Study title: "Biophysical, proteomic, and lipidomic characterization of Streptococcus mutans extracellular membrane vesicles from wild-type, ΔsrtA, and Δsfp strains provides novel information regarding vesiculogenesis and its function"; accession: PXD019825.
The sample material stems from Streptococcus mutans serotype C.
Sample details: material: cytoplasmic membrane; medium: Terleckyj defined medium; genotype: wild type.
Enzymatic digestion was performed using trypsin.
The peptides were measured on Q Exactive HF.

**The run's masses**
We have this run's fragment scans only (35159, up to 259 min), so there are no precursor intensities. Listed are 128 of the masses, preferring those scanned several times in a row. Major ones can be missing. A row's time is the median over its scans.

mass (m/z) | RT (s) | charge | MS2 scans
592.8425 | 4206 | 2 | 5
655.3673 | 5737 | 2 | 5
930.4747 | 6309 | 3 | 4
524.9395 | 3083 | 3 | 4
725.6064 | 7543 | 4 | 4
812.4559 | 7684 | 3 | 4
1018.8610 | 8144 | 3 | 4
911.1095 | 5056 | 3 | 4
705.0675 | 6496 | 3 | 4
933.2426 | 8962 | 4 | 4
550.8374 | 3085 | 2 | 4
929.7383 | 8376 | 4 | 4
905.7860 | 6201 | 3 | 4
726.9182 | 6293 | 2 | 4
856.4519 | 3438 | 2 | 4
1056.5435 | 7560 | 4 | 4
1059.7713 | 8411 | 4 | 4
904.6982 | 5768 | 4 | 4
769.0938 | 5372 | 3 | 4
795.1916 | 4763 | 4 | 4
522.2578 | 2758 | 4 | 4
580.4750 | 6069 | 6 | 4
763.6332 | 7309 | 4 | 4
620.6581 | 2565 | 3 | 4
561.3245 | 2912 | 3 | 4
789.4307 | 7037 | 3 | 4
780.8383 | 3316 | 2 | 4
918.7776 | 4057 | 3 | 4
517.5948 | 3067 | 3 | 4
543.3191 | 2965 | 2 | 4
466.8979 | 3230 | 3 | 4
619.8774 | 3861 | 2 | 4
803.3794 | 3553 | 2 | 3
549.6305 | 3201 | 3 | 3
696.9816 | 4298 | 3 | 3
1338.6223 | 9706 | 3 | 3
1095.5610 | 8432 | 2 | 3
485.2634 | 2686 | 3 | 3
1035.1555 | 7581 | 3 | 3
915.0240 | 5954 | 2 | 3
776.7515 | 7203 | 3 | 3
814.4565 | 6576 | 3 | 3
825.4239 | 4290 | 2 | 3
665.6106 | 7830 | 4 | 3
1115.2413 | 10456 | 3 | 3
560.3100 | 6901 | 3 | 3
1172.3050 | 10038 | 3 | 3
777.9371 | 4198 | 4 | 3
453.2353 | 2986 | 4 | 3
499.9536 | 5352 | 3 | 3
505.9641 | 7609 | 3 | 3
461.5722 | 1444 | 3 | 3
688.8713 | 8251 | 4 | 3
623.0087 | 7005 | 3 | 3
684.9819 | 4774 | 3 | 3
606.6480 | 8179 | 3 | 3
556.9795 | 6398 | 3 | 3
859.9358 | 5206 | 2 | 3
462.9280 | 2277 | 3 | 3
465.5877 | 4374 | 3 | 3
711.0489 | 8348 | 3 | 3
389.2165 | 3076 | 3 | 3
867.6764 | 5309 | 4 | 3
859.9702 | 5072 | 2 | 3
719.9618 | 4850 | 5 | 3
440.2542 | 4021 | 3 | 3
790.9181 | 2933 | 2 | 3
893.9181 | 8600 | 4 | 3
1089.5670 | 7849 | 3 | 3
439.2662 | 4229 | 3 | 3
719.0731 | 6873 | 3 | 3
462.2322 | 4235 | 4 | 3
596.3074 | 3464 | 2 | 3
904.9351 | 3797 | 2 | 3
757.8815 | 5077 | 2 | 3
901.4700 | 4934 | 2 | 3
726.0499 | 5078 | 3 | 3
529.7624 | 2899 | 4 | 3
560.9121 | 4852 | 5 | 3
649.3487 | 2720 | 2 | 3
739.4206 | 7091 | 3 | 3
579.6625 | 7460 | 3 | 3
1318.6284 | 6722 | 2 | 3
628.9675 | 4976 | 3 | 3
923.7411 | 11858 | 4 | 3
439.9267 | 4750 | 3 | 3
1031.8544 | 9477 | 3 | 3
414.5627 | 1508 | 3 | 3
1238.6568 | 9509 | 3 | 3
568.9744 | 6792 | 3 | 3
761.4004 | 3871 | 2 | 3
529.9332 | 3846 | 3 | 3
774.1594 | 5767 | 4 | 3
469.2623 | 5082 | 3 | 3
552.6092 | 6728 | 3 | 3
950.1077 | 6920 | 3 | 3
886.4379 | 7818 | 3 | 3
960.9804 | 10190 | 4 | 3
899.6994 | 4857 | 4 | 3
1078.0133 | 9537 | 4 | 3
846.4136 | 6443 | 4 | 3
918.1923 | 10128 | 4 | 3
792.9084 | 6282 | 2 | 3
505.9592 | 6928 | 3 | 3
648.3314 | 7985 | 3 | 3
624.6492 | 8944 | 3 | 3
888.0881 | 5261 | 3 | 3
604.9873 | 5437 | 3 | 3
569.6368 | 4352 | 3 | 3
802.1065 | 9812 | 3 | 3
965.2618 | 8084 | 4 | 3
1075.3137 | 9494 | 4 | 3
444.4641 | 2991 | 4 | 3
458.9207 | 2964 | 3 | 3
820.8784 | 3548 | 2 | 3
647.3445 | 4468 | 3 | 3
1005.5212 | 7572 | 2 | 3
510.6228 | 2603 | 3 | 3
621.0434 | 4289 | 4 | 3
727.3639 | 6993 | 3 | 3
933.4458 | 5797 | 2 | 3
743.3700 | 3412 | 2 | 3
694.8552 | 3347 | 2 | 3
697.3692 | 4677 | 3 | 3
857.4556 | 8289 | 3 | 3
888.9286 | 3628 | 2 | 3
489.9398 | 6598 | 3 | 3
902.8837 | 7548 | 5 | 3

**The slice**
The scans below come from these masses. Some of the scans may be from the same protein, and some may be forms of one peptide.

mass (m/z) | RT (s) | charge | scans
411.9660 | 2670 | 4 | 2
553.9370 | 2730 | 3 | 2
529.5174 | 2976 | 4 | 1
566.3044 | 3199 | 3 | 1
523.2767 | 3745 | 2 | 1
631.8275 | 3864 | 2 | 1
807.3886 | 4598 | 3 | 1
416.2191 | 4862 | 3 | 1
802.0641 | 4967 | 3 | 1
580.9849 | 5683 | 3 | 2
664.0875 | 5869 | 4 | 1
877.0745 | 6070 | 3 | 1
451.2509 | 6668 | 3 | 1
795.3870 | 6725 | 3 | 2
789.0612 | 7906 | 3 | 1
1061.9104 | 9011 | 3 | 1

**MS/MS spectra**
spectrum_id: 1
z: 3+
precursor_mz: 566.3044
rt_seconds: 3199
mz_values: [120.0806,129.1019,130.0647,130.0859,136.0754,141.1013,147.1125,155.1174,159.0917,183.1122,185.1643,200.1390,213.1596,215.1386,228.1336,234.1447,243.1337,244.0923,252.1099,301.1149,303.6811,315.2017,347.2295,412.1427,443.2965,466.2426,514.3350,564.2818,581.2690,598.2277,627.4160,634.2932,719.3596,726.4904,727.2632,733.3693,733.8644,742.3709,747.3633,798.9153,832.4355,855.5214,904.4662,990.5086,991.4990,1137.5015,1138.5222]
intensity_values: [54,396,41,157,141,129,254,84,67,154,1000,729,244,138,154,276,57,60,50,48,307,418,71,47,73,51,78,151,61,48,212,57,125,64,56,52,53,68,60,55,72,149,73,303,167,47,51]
Best hit: NIQGDQWEVLAKPAK [99%]
Protein: S-adenosylmethionine:tRNA ribosyltransferase-isomerase (queA, Q8DV72)
Peak labels: y1-H2O at 129.1019, y1-NH3 at 130.0859, y1 at 147.1125, immonium W at 159.0917, a2 at 200.1390, b2 at 228.1336, internal-QGD at 301.1149, y3 at 315.2017, y4 at 443.2965, y5 at 514.3350, y6 at 627.4160, y7 at 726.4904, y8 at 855.5214

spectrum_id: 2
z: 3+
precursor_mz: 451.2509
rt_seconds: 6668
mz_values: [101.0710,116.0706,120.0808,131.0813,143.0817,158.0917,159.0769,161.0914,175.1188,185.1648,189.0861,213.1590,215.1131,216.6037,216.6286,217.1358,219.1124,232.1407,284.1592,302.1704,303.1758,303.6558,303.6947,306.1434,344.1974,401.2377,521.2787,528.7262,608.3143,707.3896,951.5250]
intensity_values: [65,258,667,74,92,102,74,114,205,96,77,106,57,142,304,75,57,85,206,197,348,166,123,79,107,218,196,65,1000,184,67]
Best hit: STLVMLVSAFAGR [99%]
Protein: S-adenosylmethionine:tRNA ribosyltransferase-isomerase (queA, Q8DV72)
Peak labels: immonium F at 120.0808, internal-SA-CO at 131.0813, y1-NH3 at 158.0917, internal-SA at 159.0769, a2 at 161.0914, y1 at 175.1188, internal-LV-CO at 185.1648, b2 at 189.0861, internal-LV at 213.1590, y2-NH3 at 215.1131, internal-AF at 219.1124, y2 at 232.1407, b3-H2O at 284.1592, b3 at 302.1704, y3 at 303.1758, internal-SAF at 306.1434, internal-LVM at 344.1974, b4 at 401.2377, y5 at 521.2787, y6 at 608.3143, y7 at 707.3896, y9 at 951.5250

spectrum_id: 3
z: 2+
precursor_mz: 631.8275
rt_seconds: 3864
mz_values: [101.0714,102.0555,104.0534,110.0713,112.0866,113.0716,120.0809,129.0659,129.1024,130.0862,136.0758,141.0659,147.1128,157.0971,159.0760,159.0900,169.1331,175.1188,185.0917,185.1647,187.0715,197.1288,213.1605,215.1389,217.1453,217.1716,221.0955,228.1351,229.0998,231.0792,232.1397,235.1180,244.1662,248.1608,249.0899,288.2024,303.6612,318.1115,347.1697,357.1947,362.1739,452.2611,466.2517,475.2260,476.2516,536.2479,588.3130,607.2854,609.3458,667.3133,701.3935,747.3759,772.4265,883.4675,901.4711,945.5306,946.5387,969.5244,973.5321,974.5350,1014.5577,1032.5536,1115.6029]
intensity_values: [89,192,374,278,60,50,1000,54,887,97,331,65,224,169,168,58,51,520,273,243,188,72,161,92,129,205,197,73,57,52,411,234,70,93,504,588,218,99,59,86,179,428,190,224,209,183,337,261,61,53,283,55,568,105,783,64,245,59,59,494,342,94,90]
Best hit: M(ox)TLEALIQDGR [90%]
Protein: Ribonuclease Y (rny, Q8DVK7)
Peak labels: immonium Q at 101.0714, immonium E at 102.0555, immonium M at 104.0534, immonium R-NH3 at 112.0866, y1 at 175.1188, b2-CH4SO at 185.0917, a2 at 221.0955, b2-H2O at 231.0792, y2 at 232.1397, b2 at 249.0899, y3 at 347.1697, b3 at 362.1739, y4 at 475.2260, y5 at 588.3130, y6 at 701.3935, y7 at 772.4265, y8-H2O at 883.4675, y8 at 901.4711, y9 at 1014.5577, y10 at 1115.6029

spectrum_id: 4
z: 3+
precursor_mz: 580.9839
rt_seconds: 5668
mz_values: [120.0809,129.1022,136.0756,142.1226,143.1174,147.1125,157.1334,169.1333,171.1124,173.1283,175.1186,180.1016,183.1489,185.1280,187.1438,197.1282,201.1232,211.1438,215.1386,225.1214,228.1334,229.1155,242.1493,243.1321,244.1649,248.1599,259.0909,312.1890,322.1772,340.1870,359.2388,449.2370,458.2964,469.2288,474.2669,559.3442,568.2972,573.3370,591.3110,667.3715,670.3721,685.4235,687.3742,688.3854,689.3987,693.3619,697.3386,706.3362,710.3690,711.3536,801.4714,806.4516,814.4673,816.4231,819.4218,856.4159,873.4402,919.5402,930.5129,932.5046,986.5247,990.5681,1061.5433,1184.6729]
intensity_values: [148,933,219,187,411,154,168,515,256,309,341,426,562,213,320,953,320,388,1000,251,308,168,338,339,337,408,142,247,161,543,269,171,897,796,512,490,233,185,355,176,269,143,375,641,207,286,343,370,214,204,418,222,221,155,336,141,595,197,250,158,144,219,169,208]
Best hit: LAGLLASELGENVDLAR [90%]
Protein: Ribonuclease Y (rny, Q8DVK7)
Peak labels: a2 at 157.1334, y1 at 175.1186, b2 at 185.1280, b3 at 242.1493, y3 at 359.2388, y4 at 474.2669, y5 at 573.3370, y6 at 687.3742, y7 at 816.4231, y8-NH3 at 856.4159, y8 at 873.4402, y9 at 986.5247
Likely also present: ELPLEEVEIETPITK (3+), giving y1 at 147.1125, b2 at 243.1321, y2 at 248.1599, b3 at 340.1870, y4 at 458.2964, y5 at 559.3442, y6 at 688.3854, b6 at 711.3536, y7 at 801.4714, y8 at 930.5129

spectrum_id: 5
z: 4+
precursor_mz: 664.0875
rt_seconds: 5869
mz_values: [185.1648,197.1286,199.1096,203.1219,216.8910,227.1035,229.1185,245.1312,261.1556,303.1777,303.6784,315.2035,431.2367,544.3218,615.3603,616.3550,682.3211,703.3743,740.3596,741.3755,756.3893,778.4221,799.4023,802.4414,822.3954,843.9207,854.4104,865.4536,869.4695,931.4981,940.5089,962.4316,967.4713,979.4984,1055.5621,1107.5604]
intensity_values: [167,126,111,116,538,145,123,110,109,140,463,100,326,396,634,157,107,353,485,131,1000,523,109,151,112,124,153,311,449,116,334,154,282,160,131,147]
Best hit: LRDLEEIATSFDGVQNSYALQAGR [90%]
Protein: Ribonuclease Y (rny, Q8DVK7)
Peak labels: internal-DL at 229.1185, y3 at 303.1777, y4 at 431.2367, y5 at 544.3218, y6 at 615.3603, b6 at 756.3893, y7 at 778.4221, y8 at 865.4536, b7 at 869.4695, b8 at 940.5089, y9 at 979.4984, y10 at 1107.5604

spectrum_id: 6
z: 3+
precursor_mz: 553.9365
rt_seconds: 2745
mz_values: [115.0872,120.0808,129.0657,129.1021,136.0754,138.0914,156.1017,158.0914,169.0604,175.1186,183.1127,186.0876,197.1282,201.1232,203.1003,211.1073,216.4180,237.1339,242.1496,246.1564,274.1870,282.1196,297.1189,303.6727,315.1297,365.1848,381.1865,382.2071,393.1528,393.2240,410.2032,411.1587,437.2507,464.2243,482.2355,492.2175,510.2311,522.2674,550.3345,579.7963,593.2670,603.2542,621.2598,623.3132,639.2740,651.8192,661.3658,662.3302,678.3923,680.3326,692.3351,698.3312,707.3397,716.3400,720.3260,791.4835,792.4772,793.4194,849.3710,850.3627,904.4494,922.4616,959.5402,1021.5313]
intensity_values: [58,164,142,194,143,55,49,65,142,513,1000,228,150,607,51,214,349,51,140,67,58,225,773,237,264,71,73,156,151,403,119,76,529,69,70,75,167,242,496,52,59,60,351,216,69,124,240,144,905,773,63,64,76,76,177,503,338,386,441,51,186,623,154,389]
Best hit: EVEGSHVEIGTEFAR [99%]
Protein: Ribonuclease Y (rny, Q8DVK7)
Peak labels: immonium F at 120.0808, y1-NH3 at 158.0914, y1 at 175.1186, a2 at 201.1232, b2-H2O at 211.1073, internal-HV at 237.1339, y2 at 246.1564, internal-GSH at 282.1196, internal-GSHV at 381.1865, y3 at 393.2240, internal-EGSH at 411.1587, y4 at 522.2674, y10²⁺ at 579.7963, b6-H2O at 621.2598, y5 at 623.3132, b6 at 639.2740, y12²⁺ at 651.8192, y6-H2O at 662.3302, y6 at 680.3326, y13-H2O²⁺ at 707.3397, y13²⁺ at 716.3400, b7-H2O at 720.3260, y7 at 793.4194, b8-H2O at 849.3710, y8-H2O at 904.4494, y8 at 922.4616, y9 at 1021.5313

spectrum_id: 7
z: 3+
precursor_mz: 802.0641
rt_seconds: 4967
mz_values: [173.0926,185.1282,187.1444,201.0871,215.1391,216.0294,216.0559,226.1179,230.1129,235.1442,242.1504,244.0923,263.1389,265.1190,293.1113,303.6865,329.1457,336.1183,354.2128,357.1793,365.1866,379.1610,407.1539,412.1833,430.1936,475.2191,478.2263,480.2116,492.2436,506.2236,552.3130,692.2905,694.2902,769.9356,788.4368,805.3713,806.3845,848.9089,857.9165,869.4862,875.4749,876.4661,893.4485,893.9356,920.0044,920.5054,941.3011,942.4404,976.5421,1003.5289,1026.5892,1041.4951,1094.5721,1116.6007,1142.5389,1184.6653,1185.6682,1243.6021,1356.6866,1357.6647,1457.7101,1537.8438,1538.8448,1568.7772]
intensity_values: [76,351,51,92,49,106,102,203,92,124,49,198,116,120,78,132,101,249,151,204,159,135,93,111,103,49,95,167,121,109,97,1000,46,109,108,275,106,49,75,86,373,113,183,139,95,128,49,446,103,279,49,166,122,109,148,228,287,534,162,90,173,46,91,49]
Best hit: LAGDYVAEQTITTVHLPDDSMK [99%]
Protein: Ribonuclease Y (rny, Q8DVK7)
Peak labels: internal-AE-CO at 173.0926, b2 at 185.1282, internal-TI-CO at 187.1444, internal-AE at 201.0871, internal-TI at 215.1391, internal-QT at 230.1129, internal-YV-CO at 235.1442, b3 at 242.1504, internal-AGD at 244.0923, internal-YV at 263.1389, internal-AEQ at 329.1457, internal-GDY at 336.1183, b4 at 357.1793, y3 at 365.1866, internal-AGDY at 407.1539, internal-AEQT at 430.1936, y4 at 480.2116, y6 at 692.2905, y7 at 805.3713, y15-H2O²⁺ at 848.9089, y15²⁺ at 857.9165, y16²⁺ at 893.4485, y8 at 942.4404, y9 at 1041.4951, y10 at 1142.5389, y11 at 1243.6021, y12 at 1356.6866, y13 at 1457.7101, y14-NH3 at 1568.7772

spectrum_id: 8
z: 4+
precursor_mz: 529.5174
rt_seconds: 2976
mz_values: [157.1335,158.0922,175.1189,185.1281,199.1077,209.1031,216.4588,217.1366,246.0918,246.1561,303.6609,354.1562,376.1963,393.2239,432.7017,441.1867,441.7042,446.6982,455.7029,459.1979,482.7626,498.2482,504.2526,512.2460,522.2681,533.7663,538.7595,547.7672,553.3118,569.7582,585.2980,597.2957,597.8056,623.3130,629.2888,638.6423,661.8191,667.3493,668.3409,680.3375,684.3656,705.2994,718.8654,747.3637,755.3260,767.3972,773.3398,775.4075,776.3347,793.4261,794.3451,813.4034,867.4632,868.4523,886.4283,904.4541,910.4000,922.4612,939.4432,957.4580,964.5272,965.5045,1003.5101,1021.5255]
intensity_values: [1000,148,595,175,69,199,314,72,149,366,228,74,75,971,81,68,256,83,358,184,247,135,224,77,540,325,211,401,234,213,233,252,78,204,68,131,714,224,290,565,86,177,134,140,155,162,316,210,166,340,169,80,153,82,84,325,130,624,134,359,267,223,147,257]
Against scan 6, the neutral mass is about 455.25 Da heavier. Shared peaks include scan 6's y2, y3, y4, y5, y6, y7, y8 and y9.
Best hit: AIDREVEGSHVEIGTEFAR [99%]
Protein: Ribonuclease Y (rny, Q8DVK7)
Peak labels: a2 at 157.1335, y1-NH3 at 158.0922, y1 at 175.1189, b2 at 185.1281, y2 at 246.1561, y3-NH3 at 376.1963, y3 at 393.2239, b14³⁺ at 498.2482, y4-H2O at 504.2526, y4 at 522.2681, b10-H2O²⁺ at 538.7595, b10²⁺ at 547.7672, b5 at 585.2980, b11²⁺ at 597.2957, y5 at 623.3130, b12²⁺ at 661.8191, b6-NH3 at 667.3493, y6 at 680.3375, b6 at 684.3656, y7-H2O at 775.4075, y7 at 793.4261, b7 at 813.4034, y8-H2O at 904.4541, y8 at 922.4612, b9-H2O at 939.4432, b9 at 957.4580, y9-H2O at 1003.5101, y9 at 1021.5255
Likely also present: HAYSYTAIMNPTVNSYKR (4+), giving b2 at 209.1031, b4 at 459.1979, y4 at 553.3118, b7 at 794.3451, y7 at 867.4632

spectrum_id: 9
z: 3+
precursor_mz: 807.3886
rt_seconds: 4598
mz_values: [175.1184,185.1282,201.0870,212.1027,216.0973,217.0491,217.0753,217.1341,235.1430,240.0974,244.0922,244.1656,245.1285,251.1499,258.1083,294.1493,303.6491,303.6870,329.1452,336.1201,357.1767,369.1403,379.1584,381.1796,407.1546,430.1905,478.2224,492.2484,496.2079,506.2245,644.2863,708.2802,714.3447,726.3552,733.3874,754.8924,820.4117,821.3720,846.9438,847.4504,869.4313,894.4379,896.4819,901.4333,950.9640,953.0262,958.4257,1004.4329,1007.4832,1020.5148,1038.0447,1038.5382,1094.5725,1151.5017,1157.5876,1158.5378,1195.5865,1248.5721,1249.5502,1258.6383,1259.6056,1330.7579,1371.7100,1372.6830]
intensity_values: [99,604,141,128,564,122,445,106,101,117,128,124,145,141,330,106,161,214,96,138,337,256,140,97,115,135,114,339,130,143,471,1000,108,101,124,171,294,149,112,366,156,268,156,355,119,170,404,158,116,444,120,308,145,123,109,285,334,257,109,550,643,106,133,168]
Relative to scan 7, the neutral mass is about 15.97 Da heavier. The peaks in common include scan 7's b2 and b4. Shifted by that mass, divided by the ion's charge: scan 7's y6 to 708.2802, y8 to 958.4257, y10 to 1158.5378, y12 to 1372.6830, y16²⁺ to 901.4333.
Best hit: LAGDYVAEQTITTVHLPDDSM(ox)K [90%]
Protein: Ribonuclease Y (rny, Q8DVK7)
Peak labels: b2 at 185.1282, y4-NH3²⁺ at 240.0974, internal-AGD at 244.0922, y2 at 294.1493, internal-AEQ at 329.1452, internal-GDY at 336.1201, b4 at 357.1767, y3 at 381.1796, internal-AGDY at 407.1546, internal-AEQT at 430.1905, y4 at 496.2079, y6-CH4SO at 644.2863, y6 at 708.2802, y7 at 821.3720, y16-CH4SO²⁺ at 869.4313, b17-H2O²⁺ at 896.4819, y16²⁺ at 901.4333, y17²⁺ at 950.9640, y8 at 958.4257, b19²⁺ at 1020.5148, y10 at 1158.5378, y11-CH4SO at 1195.5865, y11 at 1259.6056, y12 at 1372.6830

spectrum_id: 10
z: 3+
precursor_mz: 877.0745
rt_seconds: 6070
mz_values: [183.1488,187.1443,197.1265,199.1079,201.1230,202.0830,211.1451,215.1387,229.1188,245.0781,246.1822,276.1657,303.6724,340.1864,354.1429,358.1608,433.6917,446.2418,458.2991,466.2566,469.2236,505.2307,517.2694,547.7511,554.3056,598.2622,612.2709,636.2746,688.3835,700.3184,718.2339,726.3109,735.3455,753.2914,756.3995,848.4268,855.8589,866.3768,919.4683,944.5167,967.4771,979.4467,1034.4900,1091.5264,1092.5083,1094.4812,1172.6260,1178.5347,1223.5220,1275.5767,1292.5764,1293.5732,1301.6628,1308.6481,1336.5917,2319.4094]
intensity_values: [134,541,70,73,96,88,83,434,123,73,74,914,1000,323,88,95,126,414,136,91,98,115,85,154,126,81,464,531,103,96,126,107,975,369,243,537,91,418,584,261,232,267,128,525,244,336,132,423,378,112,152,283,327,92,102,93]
Best hit: DTHFDHIIDELNSGDALVMNDTR selected as M+1 [90%] / DTHFDHIIDELN(deam)SGDALVMNDTR [10%]
Either deamidation, or the instrument picked a heavier isotope.
Protein: S-adenosylmethionine:tRNA ribosyltransferase-isomerase (queA, Q8DV72)
Peak labels (top candidate): internal-ID-CO at 201.1230, internal-NS at 202.0830, internal-ID at 229.1188, internal-DE at 245.0781, y2 at 276.1657, b3 at 354.1429, internal-IDE at 358.1608, b7²⁺ at 433.6917, y4 at 505.2307, b9²⁺ at 547.7511, b10²⁺ at 612.2709, y5 at 636.2746, y6 at 735.3455, b6 at 753.2914, y7 at 848.4268, b7 at 866.3768, y8 at 919.4683, b8 at 979.4467, y9 at 1034.4900, y10 at 1091.5264, b9 at 1094.4812, y11 at 1178.5347, b10 at 1223.5220, y12-NH3 at 1275.5767, y12 at 1292.5764, y12 M+1 at 1293.5732, b11 at 1336.5917

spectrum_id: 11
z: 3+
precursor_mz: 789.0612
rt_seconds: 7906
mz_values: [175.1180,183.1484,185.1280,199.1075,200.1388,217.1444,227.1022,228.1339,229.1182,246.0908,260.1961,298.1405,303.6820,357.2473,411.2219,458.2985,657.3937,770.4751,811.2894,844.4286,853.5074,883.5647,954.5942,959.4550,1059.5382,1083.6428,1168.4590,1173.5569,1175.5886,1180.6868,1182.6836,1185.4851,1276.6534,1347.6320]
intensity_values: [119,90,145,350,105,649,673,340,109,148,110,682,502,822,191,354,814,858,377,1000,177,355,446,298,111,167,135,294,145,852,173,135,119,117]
Best hit: MNTSDFDFNLPEALIAQTPLK [99%]
Protein: S-adenosylmethionine:tRNA ribosyltransferase-isomerase (queA, Q8DV72)
Peak labels: internal-AL at 185.1280, internal-TP at 199.1075, internal-PE at 227.1022, b2 at 246.0908, y2 at 260.1961, internal-PEA at 298.1405, y3 at 357.2473, internal-LPEA at 411.2219, y4 at 458.2985, y6 at 657.3937, y7 at 770.4751, b7 at 811.2894, y8 at 883.5647, y9 at 954.5942, y10 at 1083.6428, b10-NH3 at 1168.4590, y11 at 1180.6868, b10 at 1185.4851
Likely also present: LNLKLDGVINIDVDPAC(cam)LVER (3+), giving y1 at 175.1180, b2 at 228.1339, y7 at 844.4286, b8 at 853.5074, y8 at 959.4550, y10 at 1173.5569

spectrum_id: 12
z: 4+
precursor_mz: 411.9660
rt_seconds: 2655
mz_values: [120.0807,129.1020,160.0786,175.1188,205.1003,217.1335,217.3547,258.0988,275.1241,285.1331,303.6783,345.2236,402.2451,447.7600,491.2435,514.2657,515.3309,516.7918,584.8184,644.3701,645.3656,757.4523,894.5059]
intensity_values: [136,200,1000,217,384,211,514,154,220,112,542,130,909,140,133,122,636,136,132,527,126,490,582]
Best hit: MTPFHHHLELGGLR [99%]
Protein: Phospho-N-acetylmuramoyl-pentapeptide-transferase (mraY, Q8DVM4)
Peak labels: immonium F at 120.0807, y1 at 175.1188, a2 at 205.1003, internal-HH at 275.1241, internal-FH at 285.1331, y3 at 345.2236, y4 at 402.2451, y8²⁺ at 447.7600, y5 at 515.3309, y10²⁺ at 584.8184, y6 at 644.3701, y7 at 757.4523, y8 at 894.5059

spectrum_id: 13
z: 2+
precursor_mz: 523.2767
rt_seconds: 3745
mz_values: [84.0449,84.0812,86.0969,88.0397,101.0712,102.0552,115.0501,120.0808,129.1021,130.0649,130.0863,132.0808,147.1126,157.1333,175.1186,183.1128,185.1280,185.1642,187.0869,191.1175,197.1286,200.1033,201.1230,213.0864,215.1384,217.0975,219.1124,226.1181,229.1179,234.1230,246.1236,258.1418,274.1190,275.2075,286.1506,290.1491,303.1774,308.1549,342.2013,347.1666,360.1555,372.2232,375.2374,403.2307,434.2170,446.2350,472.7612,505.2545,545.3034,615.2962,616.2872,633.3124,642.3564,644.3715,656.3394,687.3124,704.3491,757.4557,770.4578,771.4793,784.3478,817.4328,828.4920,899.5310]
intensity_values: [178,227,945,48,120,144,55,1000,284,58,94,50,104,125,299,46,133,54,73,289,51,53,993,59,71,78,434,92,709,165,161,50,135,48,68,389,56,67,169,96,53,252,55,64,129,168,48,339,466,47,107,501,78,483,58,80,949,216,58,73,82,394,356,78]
Best hit: DLLAQAMQR [99%]
Protein: Ribonuclease Y (rny, Q8DVK7)
Peak labels: immonium Q-NH3 at 84.0449, immonium L/I at 86.0969, a1 at 88.0397, immonium Q at 101.0712, internal-LA-CO at 157.1333, y1 at 175.1186, internal-LA at 185.1280, internal-AQ at 200.1033, a2 at 201.1230, b2 at 229.1179, y2-NH3 at 286.1506, y2 at 303.1774, b3 at 342.2013, y3 at 434.2170, y4 at 505.2545, y5-NH3 at 616.2872, y5 at 633.3124, y6 at 704.3491, y7 at 817.4328
Likely also present: FAALVVVGDR (2+), giving b2 at 219.1124, b3 at 290.1491, y3 at 347.1666, b4 at 403.2307, y4 at 446.2350, y5 at 545.3034, y6 at 644.3715, b8 at 757.4557, y8 at 828.4920, y9 at 899.5310

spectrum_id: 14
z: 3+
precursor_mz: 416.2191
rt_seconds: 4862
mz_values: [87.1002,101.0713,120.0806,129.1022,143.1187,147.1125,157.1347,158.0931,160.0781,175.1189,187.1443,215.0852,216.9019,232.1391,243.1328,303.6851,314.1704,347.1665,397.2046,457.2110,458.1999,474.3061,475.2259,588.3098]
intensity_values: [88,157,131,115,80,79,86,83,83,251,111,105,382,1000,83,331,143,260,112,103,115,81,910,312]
Relative to scan 3, this peptide measures about 16.00 Da lighter. Recurring here: that scan's y1, y2, y3 and y5.
Best hit: MTLEALIQDGR [99%]
Protein: Ribonuclease Y (rny, Q8DVK7)
Peak labels: immonium Q at 101.0713, y1-NH3 at 158.0931, y1 at 175.1189, b2-H2O at 215.0852, y2 at 232.1391, internal-LE at 243.1328, internal-LEA at 314.1704, y3 at 347.1665, b4-H2O at 457.2110, y4-NH3 at 458.1999, b4 at 475.2259, y5 at 588.3098

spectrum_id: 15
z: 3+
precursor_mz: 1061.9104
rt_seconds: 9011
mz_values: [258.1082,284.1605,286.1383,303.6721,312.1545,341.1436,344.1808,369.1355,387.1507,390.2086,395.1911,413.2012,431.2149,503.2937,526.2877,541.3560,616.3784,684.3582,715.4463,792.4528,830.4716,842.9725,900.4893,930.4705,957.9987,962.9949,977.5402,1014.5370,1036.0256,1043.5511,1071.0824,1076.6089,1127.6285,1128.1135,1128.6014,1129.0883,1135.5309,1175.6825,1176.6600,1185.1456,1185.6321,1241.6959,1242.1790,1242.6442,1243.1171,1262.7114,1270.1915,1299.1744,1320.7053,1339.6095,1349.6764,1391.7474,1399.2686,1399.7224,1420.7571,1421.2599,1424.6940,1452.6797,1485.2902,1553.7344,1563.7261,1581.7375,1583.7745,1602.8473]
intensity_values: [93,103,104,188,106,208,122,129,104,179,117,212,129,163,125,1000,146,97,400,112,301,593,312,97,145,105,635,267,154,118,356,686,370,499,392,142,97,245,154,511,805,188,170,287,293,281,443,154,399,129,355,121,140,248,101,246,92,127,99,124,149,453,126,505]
Best hit: TLESLTGIDIIIDDTPEVVVLSGFDPIRR [99%]
Protein: Ribonuclease Y (rny, Q8DVK7)
Peak labels: internal-GID at 286.1383, b3 at 344.1808, b4-H2O at 413.2012, b4 at 431.2149, b5-H2O at 526.2877, y4 at 541.3560, b7-H2O at 684.3582, y14²⁺ at 792.4528, y15²⁺ at 842.9725, y16²⁺ at 900.4893, b9 at 930.4705, y17²⁺ at 957.9987, y18²⁺ at 1014.5370, b10 at 1043.5511, y19²⁺ at 1071.0824, y20²⁺ at 1127.6285, y21²⁺ at 1185.1456, y22²⁺ at 1241.6959, y23²⁺ at 1270.1915, y24²⁺ at 1320.7053, y26²⁺ at 1420.7571, y26²⁺ M+1 at 1421.2599, y27²⁺ at 1485.2902

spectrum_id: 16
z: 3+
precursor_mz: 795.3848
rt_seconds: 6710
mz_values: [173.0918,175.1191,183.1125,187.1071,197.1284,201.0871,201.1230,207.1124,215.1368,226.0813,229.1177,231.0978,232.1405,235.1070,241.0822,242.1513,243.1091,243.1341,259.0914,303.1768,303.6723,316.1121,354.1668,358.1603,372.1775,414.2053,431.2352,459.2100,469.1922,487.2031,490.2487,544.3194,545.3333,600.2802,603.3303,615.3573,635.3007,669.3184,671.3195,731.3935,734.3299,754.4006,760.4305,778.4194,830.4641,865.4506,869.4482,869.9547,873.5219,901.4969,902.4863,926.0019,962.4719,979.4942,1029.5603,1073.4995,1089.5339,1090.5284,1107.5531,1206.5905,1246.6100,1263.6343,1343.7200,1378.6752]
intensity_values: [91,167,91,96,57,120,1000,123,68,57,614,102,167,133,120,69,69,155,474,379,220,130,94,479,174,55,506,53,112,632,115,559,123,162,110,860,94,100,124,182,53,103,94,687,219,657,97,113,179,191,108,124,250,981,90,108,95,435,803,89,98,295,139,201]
Compared with scan 5, this peptide measures about 269.19 Da lighter. The peaks in common include scan 5's y3, y4, y5, y6, y7, y8, y9 and y10. Shifted by that mass: scan 5's b6 to 487.2031 (b4 here), b8 to 671.3195 (b6 here).
Best hit: DLEEIATSFDGVQNSYALQAGR [99%]
Protein: Ribonuclease Y (rny, Q8DVK7)
Peak labels: internal-AT at 173.0918, y1 at 175.1191, a2 at 201.1230, internal-SF-CO at 207.1124, internal-LE-CO at 215.1368, b2 at 229.1177, internal-EE-CO at 231.0978, y2 at 232.1405, internal-SF at 235.1070, internal-EE-H2O at 241.0822, internal-LQ at 242.1513, internal-QN at 243.1091, internal-LE at 243.1341, internal-EE at 259.0914, y3 at 303.1768, internal-LEE-H2O at 354.1668, b3 at 358.1603, internal-LEE at 372.1775, y4-NH3 at 414.2053, y4 at 431.2352, a4 at 459.2100, b4-H2O at 469.1922, b4 at 487.2031, y9²⁺ at 490.2487, y5 at 544.3194, y6 at 615.3573, b6 at 671.3195, y7 at 778.4194, y8 at 865.4506, y9-NH3 at 962.4719, y9 at 979.4942, y10-H2O at 1089.5339, y10-NH3 at 1090.5284, y10 at 1107.5531, y12-NH3 at 1246.6100, y12 at 1263.6343, y13 at 1378.6752

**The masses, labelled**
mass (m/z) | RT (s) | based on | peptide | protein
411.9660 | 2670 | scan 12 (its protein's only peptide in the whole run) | MTPFHHHLELGGLR | mraY (rests on one peptide)
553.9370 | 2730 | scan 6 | EVEGSHVEIGTEFAR | rny
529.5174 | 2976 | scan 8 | AIDREVEGSHVEIGTEFAR | rny
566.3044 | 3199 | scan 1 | NIQGDQWEVLAKPAK | queA
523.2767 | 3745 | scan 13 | DLLAQAMQR | rny
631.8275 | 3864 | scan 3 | M(ox)TLEALIQDGR | rny
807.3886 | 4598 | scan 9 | LAGDYVAEQTITTVHLPDDSM(ox)K | rny
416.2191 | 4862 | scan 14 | MTLEALIQDGR | rny
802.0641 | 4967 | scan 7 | LAGDYVAEQTITTVHLPDDSMK | rny
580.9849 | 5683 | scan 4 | LAGLLASELGENVDLAR | rny
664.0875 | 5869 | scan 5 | LRDLEEIATSFDGVQNSYALQAGR | rny
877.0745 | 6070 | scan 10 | DTHFDHIIDELNSGDALVMNDTR selected as M+1 | queA
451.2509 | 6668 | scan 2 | STLVMLVSAFAGR | queA
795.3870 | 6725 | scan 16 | DLEEIATSFDGVQNSYALQAGR | rny
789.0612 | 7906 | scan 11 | MNTSDFDFNLPEALIAQTPLK | queA
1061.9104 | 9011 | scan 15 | TLESLTGIDIIIDDTPEVVVLSGFDPIRR | rny

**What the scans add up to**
- Scans 1, 2, 10 and 11: 4 peptides of S-adenosylmethionine:tRNA ribosyltransferase-isomerase (queA, Q8DV72). These scans cover residues 1-21, 40-62, 86-100 and 303-315 of its 342 residues.
- Scans 3, 4, 5, 6, 7, 8, 9, 13, 14, 15 and 16: 9 peptides of Ribonuclease Y (rny, Q8DVK7). These scans cover residues 207-237, 250-278, 283-293, 361-377, 388-406 and 460-483 of its 535 residues.